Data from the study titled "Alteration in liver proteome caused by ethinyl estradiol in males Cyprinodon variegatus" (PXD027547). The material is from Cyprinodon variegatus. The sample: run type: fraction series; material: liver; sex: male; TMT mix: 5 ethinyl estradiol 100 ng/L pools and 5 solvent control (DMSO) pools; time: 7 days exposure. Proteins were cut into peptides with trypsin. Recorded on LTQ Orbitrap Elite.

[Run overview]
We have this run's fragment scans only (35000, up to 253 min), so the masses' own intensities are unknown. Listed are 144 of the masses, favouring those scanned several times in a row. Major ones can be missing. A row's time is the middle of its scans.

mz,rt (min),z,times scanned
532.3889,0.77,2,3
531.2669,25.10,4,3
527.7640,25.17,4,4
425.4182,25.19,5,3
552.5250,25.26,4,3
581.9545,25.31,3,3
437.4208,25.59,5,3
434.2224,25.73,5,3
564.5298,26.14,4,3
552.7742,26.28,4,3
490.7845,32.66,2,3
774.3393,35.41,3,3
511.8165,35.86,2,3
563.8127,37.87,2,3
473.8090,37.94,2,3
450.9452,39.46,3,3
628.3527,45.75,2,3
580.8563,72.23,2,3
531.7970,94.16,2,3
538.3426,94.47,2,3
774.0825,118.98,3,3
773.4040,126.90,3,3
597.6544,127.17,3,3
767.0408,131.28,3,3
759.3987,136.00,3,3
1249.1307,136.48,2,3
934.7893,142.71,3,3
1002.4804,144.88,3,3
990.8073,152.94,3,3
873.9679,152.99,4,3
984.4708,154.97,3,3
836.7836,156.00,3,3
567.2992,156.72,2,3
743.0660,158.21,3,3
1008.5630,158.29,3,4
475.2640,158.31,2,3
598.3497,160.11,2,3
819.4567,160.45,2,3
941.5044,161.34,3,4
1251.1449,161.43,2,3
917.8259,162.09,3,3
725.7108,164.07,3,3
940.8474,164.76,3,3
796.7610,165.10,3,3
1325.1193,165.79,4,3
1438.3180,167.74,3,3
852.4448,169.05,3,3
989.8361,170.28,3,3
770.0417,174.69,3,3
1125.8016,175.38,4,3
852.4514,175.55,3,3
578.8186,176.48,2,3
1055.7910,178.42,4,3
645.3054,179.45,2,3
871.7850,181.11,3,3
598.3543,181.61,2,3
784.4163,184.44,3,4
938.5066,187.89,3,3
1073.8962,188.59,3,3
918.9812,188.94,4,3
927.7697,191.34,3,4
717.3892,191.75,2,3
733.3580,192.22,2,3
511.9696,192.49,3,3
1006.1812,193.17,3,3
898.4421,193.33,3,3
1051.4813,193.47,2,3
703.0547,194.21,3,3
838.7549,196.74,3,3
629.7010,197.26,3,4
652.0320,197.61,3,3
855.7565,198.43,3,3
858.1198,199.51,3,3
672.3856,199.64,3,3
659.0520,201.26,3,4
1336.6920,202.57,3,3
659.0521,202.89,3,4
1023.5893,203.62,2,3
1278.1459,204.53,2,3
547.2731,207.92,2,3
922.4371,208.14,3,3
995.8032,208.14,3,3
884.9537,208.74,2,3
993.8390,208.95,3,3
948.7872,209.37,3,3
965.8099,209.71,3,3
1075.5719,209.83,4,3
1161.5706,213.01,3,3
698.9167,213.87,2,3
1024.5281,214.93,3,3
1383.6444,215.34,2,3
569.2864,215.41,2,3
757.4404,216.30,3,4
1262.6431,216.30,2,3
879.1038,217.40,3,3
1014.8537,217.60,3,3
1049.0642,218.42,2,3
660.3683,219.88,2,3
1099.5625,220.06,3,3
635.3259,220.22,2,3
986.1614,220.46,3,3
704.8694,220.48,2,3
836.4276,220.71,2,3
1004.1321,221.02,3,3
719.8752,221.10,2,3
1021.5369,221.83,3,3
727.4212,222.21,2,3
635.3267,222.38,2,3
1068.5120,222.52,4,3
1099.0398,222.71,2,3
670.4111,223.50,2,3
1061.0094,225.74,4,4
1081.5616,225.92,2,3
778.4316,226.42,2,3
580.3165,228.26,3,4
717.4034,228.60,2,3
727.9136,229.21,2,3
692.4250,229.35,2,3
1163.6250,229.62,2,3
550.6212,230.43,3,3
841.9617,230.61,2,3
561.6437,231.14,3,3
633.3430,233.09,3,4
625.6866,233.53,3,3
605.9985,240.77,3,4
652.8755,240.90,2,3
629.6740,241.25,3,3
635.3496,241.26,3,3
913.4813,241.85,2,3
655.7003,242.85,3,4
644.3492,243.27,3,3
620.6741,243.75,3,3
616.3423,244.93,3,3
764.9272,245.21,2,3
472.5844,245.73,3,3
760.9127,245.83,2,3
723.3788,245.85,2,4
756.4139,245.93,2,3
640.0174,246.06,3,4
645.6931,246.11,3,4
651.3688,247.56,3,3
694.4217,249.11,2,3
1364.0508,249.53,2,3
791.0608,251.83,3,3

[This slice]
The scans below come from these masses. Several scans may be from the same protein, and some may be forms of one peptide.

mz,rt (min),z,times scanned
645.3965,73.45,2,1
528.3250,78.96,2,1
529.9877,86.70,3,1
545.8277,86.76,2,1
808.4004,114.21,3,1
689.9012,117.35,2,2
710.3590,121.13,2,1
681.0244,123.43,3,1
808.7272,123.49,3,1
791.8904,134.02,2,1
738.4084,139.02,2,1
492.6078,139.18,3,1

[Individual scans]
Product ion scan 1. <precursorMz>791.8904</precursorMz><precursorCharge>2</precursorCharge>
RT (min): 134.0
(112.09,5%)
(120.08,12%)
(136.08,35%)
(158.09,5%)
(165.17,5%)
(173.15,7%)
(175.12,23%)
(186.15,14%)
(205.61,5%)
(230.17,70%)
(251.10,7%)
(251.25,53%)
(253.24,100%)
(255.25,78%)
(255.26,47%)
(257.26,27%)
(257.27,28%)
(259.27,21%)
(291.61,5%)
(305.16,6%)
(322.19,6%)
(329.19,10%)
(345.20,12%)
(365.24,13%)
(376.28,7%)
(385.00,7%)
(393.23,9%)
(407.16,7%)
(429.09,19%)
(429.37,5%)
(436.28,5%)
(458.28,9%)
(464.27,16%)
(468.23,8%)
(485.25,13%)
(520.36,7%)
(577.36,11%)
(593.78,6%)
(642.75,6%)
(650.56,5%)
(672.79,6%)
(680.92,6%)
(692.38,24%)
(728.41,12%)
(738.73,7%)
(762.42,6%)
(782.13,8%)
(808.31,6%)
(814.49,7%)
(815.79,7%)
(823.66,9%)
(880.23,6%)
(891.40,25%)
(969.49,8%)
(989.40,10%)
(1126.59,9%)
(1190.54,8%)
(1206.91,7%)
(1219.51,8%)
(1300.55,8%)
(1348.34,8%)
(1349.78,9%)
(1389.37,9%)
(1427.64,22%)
What it could be:
1) (tmt)-YALDYNEYFR, probability 99%
Peak labels:
  112.09 imm(R-NH3)
  120.08 imm(F)
  136.08 imm(Y)
  158.09 y1-NH3
  175.12 y1
  230.17 intact tag
  305.16 y2-NH3
  322.19 y2
  365.24 a1
  393.23 b1
  407.16 int YNE
  436.28 a2
  464.27 b2
  468.23 y3-NH3
  485.25 y3
  577.36 b3
  692.38 b4
  891.40 y6
  969.49 b6
  989.40 y7-NH3
  1190.54 y9

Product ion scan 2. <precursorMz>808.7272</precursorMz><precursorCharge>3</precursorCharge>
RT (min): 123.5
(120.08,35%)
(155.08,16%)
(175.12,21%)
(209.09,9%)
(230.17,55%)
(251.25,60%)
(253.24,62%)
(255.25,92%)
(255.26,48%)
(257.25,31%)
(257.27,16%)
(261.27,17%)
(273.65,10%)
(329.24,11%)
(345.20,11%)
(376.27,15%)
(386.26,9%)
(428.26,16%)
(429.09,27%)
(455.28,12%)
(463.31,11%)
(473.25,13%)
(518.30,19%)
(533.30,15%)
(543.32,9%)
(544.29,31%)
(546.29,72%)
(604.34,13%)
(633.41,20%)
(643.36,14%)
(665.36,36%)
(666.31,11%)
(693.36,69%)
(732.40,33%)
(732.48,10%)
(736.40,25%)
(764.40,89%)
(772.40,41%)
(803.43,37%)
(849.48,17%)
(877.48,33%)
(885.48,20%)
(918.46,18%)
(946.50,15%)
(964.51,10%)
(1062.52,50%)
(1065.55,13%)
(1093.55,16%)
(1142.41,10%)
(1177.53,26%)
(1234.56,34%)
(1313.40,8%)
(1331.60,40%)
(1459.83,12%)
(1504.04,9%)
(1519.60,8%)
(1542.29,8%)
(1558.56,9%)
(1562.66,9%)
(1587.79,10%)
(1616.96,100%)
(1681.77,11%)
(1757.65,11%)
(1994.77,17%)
What it could be:
1) (tmt)-VGC(cam)FALSEPGN(deam)GSDAGAASTVAR, probability 99%
Peak labels:
  120.08 imm(F)
  155.08 int PG
  175.12 y1
  230.17 intact tag
  329.24 b1
  386.26 b2
  428.26 y4-H2O
  518.30 a3
  533.30 y5
  546.29 b3
  604.34 y6
  665.36 a4
  666.31 y15++
  693.36 b4
  732.40 y8
  736.40 a5
  764.40 b5
  803.43 y9
  849.48 a6
  877.48 b6
  918.46 y10
  946.50 b7-H2O
  964.51 b7
  1062.52 y12
  1065.55 a8
  1093.55 b8
  1177.53 y13
  1234.56 y14
  1331.60 y15

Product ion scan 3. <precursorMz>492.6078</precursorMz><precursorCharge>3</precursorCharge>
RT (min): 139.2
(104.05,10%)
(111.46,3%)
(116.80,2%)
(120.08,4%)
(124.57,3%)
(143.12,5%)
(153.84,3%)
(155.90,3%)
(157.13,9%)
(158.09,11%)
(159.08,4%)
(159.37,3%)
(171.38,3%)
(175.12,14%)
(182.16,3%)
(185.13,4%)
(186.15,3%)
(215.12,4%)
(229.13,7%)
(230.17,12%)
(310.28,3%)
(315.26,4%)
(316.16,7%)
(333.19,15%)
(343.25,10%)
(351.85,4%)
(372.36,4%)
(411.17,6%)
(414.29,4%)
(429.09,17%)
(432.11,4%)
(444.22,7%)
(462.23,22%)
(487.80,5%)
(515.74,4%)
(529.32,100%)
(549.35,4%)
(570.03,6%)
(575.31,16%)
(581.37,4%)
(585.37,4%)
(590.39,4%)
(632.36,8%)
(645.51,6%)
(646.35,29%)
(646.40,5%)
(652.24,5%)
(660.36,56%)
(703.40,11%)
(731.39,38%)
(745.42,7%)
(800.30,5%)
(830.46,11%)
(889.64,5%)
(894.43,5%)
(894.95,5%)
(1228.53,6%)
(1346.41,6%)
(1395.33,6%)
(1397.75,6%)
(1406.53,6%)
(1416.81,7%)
What it could be:
1) (tmt)-LADMAVAIESAR, probability 99%
Peak labels:
  104.05 imm(M)
  157.13 int AI-CO
  158.09 y1-NH3
  159.08 int SA
  175.12 y1
  185.13 int AI
  229.13 y2-NH3
  230.17 intact tag
  315.26 a1
  316.16 y3-NH3
  333.19 y3
  343.25 b1
  414.29 b2
  444.22 y4-H2O
  462.23 y4
  529.32 b3
  575.31 y5
  632.36 a4
  646.35 y6
  660.36 b4
  703.40 a5
  731.39 b5
  745.42 y7
  830.46 b6

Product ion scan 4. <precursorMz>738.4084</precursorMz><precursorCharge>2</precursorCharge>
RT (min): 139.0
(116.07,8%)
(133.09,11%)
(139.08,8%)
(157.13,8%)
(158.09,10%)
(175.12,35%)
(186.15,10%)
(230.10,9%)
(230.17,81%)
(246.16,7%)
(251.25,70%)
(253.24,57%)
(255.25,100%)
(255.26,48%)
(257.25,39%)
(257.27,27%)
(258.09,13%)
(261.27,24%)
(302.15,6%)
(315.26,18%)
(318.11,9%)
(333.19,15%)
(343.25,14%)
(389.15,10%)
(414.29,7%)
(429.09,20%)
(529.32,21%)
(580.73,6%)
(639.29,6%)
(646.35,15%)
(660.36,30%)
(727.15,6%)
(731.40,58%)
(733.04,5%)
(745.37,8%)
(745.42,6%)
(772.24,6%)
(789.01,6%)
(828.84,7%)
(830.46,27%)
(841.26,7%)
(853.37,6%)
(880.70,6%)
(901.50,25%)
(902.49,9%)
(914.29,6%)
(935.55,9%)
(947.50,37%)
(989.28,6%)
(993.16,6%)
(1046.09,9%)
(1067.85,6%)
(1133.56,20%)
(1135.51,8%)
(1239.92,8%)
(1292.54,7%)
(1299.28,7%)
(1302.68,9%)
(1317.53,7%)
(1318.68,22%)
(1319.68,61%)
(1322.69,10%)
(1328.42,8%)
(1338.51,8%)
The same neutral mass as scan 3, at another charge and at about the same time. The peaks in common include that scan's b3, b4, b5, b6, y1, y3, y6 and y7.
What it could be:
1) (tmt)-LADMAVAIESAR, probability 99%
Peak labels:
  158.09 y1-NH3
  175.12 y1
  230.17 intact tag
  246.16 y2
  302.15 int MAV
  315.26 a1
  318.11 int ADM
  333.19 y3
  343.25 b1
  389.15 int ADMA
  414.29 b2
  529.32 b3
  646.35 y6
  660.36 b4
  731.40 b5
  745.42 y7
  830.46 b6
  901.50 b7
  947.50 y9
  1133.56 y11

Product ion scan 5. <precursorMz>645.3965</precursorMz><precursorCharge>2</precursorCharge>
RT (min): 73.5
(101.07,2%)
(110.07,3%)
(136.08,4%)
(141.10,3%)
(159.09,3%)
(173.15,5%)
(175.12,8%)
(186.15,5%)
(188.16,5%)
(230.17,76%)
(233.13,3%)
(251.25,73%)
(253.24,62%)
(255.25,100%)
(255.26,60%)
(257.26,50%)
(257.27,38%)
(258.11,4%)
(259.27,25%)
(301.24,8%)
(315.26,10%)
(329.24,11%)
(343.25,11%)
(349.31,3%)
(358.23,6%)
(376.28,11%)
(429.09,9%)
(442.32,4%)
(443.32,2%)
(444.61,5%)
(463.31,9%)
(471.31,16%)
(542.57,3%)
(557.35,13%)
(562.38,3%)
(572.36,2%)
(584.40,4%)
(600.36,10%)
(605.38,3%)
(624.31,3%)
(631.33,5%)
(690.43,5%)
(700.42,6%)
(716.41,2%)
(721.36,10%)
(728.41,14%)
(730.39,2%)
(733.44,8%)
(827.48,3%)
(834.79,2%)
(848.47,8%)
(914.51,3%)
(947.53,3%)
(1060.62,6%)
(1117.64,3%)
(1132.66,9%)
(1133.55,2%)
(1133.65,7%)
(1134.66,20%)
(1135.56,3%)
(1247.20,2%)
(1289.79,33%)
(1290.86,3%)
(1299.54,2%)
What it could be:
1) (tmt)-LQEQVSK(tmt), probability 80%
2) anything else, probability 20%
Peak labels:
  101.07 imm(Q)
  230.17 intact tag
  315.26 a1
  343.25 b1
  376.28 y1
  443.32 a2
  463.31 y2
  471.31 b2
  562.38 y3
  572.36 a3
  600.36 b3
  690.43 y4
  700.42 a4
  728.41 b4
  827.48 b5
  914.51 b6
  947.53 y6

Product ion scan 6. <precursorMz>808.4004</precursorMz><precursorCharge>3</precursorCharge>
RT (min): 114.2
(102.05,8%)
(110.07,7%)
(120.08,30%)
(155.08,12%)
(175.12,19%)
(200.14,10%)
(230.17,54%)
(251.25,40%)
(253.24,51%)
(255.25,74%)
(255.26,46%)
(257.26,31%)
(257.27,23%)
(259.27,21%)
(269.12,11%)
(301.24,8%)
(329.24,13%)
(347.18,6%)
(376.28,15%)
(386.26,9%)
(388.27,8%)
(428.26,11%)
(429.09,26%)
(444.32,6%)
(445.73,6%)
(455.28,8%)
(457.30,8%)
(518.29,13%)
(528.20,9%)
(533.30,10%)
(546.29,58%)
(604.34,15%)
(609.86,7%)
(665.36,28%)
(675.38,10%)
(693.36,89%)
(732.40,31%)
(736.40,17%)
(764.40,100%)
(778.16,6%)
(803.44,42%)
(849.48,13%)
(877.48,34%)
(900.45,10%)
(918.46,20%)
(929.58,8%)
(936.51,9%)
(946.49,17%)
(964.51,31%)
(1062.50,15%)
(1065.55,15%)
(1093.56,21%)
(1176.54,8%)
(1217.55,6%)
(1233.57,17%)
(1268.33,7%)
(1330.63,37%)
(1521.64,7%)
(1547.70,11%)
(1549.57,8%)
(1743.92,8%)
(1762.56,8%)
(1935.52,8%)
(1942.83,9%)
Against scan 2, the neutral mass is about 0.98 Da lighter. Recurring here: that scan's b8, y1, y5, y6, y8, y9, y10 and y12. Shifted by that mass: that scan's y13 to 1176.54, y14 to 1233.57, y15 to 1330.63.
What it could be:
1) (tmt)-VGC(cam)FALSEPGNGSDAGAASTVAR, probability 99%
Peak labels:
  102.05 imm(E)
  120.08 imm(F)
  155.08 int PG
  175.12 y1
  230.17 intact tag
  269.12 int PGN
  301.24 a1
  329.24 b1
  386.26 b2
  428.26 y4-H2O
  518.29 a3
  528.20 int PGNGSD
  533.30 y5
  546.29 b3
  604.34 y6
  665.36 a4
  675.38 y7
  693.36 b4
  732.40 y8
  736.40 a5
  764.40 b5
  803.44 y9
  849.48 a6
  877.48 b6
  900.45 y10-H2O
  918.46 y10
  936.51 a7
  946.49 b7-H2O
  964.51 b7
  1062.50 y12
  1065.55 a8
  1093.56 b8
  1176.54 y13
  1233.57 y14
  1330.63 y15

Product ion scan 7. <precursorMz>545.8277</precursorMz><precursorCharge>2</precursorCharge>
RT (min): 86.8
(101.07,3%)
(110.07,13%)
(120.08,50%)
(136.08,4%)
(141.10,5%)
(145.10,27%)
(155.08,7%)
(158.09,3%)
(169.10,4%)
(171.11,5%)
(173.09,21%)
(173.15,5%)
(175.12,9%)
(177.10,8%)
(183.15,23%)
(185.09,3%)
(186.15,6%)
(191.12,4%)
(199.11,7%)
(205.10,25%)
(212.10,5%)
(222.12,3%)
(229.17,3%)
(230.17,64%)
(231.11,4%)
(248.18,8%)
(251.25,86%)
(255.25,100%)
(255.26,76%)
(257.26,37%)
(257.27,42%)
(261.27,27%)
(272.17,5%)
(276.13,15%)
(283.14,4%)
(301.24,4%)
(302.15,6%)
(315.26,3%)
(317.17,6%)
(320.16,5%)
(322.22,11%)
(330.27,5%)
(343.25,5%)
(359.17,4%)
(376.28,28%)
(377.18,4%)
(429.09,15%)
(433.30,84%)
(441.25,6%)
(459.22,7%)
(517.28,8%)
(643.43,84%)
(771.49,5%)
What it could be:
1) TAFGAPIGK(tmt), probability 99%
Peak labels:
  120.08 imm(F)
  145.10 a2
  155.08 b2-H2O
  173.09 b2
  230.17 intact tag
  276.13 int AFG
  302.15 b3-H2O
  320.16 b3
  322.22 y4++
  359.17 b4-H2O
  376.28 y1
  377.18 b4
  433.30 y2
  643.43 y4
  771.49 y6

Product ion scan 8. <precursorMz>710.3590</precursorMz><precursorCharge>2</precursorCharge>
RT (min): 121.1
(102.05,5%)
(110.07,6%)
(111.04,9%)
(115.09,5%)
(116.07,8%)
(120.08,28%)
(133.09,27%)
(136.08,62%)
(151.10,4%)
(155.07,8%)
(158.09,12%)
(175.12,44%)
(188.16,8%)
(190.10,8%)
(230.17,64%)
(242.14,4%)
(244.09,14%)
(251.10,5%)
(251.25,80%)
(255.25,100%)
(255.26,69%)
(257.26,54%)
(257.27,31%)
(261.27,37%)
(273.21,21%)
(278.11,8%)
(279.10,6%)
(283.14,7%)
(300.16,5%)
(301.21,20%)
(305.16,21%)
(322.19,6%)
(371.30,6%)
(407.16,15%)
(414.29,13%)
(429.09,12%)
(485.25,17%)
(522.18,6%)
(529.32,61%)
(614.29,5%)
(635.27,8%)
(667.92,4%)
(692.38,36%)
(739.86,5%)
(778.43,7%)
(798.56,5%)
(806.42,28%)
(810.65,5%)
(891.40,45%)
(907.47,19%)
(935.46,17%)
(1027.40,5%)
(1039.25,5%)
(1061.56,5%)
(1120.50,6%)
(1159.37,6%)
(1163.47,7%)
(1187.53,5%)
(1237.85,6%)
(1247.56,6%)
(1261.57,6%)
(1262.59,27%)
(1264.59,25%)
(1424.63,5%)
Relative to scan 1, the neutral mass is about 163.06 Da lighter. Recurring here: that scan's y1, y2, y3 and y6. Moved by the same mass: that scan's b2 to 301.21 (b1 here), b3 to 414.29 (b2 here), b4 to 529.32 (b3 here), b6 to 806.42 (b5 here).
What it could be:
1) (tmt)-ALDYNEYFR, probability 99%
Peak labels:
  102.05 imm(E)
  120.08 imm(F)
  136.08 imm(Y)
  158.09 y1-NH3
  175.12 y1
  230.17 intact tag
  273.21 a1
  301.21 b1
  305.16 y2-NH3
  322.19 y2
  407.16 int YNE
  414.29 b2
  485.25 y3
  522.18 int DYNE
  529.32 b3
  614.29 y4
  692.38 b4
  778.43 a5
  806.42 b5
  891.40 y6
  907.47 a6
  935.46 b6

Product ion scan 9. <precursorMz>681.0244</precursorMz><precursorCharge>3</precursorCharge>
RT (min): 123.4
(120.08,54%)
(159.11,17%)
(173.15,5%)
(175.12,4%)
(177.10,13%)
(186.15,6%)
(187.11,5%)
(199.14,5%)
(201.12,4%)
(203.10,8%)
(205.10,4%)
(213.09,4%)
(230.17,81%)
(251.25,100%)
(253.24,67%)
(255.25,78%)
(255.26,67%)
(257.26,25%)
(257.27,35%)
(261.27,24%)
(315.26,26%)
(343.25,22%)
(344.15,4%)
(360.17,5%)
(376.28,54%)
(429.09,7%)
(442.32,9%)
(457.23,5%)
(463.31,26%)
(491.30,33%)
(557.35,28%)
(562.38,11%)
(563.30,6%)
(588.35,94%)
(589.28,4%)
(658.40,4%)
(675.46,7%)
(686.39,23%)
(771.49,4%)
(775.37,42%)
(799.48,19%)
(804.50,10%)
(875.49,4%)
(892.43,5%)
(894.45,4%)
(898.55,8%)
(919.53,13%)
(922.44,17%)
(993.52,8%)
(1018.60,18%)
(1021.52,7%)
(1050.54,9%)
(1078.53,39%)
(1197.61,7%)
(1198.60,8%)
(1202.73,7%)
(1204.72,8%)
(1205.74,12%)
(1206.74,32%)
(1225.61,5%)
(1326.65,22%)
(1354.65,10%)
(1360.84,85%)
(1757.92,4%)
What it could be:
1) SVGYRPDFVGFEVPDK(tmt), probability 99%
Peak labels:
  120.08 imm(F)
  159.11 a2
  187.11 b2
  230.17 intact tag
  376.28 y1
  491.30 y2
  563.30 b5
  588.35 y3
  775.37 b7
  894.45 a8
  922.44 b8
  993.52 a9
  1021.52 b9
  1050.54 a10
  1078.53 b10
  1197.61 a11
  1225.61 b11
  1326.65 a12
  1354.65 b12

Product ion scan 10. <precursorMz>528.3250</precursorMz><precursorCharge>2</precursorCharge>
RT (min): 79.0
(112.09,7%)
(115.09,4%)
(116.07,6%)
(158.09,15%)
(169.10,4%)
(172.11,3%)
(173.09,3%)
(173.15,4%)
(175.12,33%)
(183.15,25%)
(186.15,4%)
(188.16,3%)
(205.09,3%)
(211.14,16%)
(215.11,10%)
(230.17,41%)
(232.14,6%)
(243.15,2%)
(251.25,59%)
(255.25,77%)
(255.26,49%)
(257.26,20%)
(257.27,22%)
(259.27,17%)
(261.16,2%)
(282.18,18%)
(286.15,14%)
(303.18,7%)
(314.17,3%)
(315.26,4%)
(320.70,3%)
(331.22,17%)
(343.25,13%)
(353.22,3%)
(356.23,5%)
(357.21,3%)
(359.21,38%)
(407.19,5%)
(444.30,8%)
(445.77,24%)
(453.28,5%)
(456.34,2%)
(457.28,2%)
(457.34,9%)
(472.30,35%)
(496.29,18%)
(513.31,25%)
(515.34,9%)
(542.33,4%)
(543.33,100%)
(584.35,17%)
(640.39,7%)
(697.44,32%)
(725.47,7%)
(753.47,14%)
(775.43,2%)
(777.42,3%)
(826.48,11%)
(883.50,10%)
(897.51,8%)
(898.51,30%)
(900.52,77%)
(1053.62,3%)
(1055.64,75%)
What it could be:
1) (tmt)-ELAPIAGR, probability 99%
Peak labels:
  112.09 imm(R-NH3)
  158.09 y1-NH3
  175.12 y1
  215.11 y2-NH3
  230.17 intact tag
  232.14 y2
  282.18 int LAP
  286.15 y3-NH3
  303.18 y3
  331.22 a1
  353.22 int APIA
  359.21 b1
  444.30 a2
  472.30 b2
  496.29 y5-NH3
  513.31 y5
  515.34 a3
  543.33 b3
  584.35 y6
  640.39 b4
  697.44 y7
  725.47 a5
  753.47 b5
  1055.64 prec

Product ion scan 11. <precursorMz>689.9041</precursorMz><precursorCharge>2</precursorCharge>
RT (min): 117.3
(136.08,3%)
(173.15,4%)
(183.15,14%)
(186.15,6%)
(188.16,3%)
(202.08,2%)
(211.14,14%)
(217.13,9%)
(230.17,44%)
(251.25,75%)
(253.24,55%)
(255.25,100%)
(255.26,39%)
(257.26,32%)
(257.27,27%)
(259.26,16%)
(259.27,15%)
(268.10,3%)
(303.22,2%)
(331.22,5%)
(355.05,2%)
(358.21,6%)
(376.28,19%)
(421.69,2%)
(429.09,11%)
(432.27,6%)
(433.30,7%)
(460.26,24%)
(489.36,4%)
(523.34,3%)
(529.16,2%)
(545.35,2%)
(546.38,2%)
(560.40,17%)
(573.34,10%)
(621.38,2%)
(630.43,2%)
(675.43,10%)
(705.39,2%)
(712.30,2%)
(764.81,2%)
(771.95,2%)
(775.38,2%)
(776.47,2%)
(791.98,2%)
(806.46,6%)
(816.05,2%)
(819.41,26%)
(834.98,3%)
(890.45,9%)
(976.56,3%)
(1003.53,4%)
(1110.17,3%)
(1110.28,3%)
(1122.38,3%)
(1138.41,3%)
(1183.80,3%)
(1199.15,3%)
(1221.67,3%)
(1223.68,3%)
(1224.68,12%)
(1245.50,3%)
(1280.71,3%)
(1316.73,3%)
What it could be:
1) (tmt)-TELMDAIK(tmt), probability 99%
Peak labels:
  230.17 intact tag
  303.22 a1
  331.22 b1
  376.28 y1
  432.27 a2
  460.26 b2
  489.36 y2
  545.35 a3
  560.40 y3
  573.34 b3
  675.43 y4
  806.46 y5
  819.41 b5
  890.45 b6
  1003.53 b7

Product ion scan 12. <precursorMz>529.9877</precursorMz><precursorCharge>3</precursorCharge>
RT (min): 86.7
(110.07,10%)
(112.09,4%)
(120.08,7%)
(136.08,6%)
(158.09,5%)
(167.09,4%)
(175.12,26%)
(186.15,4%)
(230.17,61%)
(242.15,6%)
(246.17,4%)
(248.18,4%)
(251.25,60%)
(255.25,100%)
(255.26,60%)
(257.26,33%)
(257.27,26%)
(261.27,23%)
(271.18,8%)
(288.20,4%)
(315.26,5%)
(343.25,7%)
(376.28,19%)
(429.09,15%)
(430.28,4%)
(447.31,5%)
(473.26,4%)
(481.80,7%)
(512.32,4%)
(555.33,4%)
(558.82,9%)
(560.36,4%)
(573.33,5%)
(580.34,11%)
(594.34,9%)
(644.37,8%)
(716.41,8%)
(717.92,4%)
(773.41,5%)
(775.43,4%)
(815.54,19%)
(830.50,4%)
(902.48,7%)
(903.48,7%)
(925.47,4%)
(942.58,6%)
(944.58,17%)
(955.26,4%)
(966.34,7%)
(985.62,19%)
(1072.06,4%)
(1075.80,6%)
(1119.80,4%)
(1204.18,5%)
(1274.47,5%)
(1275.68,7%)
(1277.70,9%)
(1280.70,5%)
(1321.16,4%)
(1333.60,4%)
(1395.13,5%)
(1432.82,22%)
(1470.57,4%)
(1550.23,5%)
What it could be:
1) (tmt)-DLK(tmt)ED(cam)LAIR, probability 40%
2) anything else, probability 60%
Peak labels:
  112.09 imm(R-NH3)
  158.09 y1-NH3
  175.12 y1
  230.17 intact tag
  271.18 y2-NH3
  288.20 y2
  430.28 a2
  558.82 b5++
  644.37 y5
  773.41 y6
  815.54 b3
  944.58 b4

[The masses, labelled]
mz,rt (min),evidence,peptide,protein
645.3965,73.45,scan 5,(tmt)-LQEQVSK(tmt) (uncertain),"Golgin A4 (A0A3Q2FQ01), if the peptide is right"
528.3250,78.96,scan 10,(tmt)-ELAPIAGR,"Short-chain specific acyl-CoA dehydrogenase, mitochondrial (A0A3Q2CNT5)"
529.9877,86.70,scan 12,(tmt)-DLK(tmt)ED(cam)LAIR (only a guess),"Golgin A4 (A0A3Q2FQ01), if the peptide is right"
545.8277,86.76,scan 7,TAFGAPIGK(tmt),"Short-chain specific acyl-CoA dehydrogenase, mitochondrial (A0A3Q2CNT5)"
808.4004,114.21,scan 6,(tmt)-VGC(cam)FALSEPGNGSDAGAASTVAR,"Short-chain specific acyl-CoA dehydrogenase, mitochondrial (A0A3Q2CNT5)"
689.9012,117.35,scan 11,(tmt)-TELMDAIK(tmt),26S proteasome non-ATPase regulatory subunit 6 (A0A3Q2G0H4)
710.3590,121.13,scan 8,(tmt)-ALDYNEYFR,Hypoxanthine phosphoribosyltransferase (A0A3Q2G286)
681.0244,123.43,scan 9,SVGYRPDFVGFEVPDK(tmt),Hypoxanthine phosphoribosyltransferase (A0A3Q2G286)
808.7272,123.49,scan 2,(tmt)-VGC(cam)FALSEPGN(deam)GSDAGAASTVAR,"Short-chain specific acyl-CoA dehydrogenase, mitochondrial (A0A3Q2CNT5)"
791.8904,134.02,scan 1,(tmt)-YALDYNEYFR,Hypoxanthine phosphoribosyltransferase (A0A3Q2G286)
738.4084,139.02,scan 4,(tmt)-LADMAVAIESAR,"Short-chain specific acyl-CoA dehydrogenase, mitochondrial (A0A3Q2CNT5)"
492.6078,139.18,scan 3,(tmt)-LADMAVAIESAR,"Short-chain specific acyl-CoA dehydrogenase, mitochondrial (A0A3Q2CNT5)"

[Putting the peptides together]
- Scans 1, 8 and 9: 3 peptides of Hypoxanthine phosphoribosyltransferase (A0A3Q2G286). These scans cover residues 171-186 and 191-200 of its 218 residues.
- Scans 2, 3, 4, 6, 7 and 10: 4 peptides of Short-chain specific acyl-CoA dehydrogenase, mitochondrial (A0A3Q2CNT5). These scans cover residues 51-58, 148-170, 297-305 and 313-324 of its 411 residues.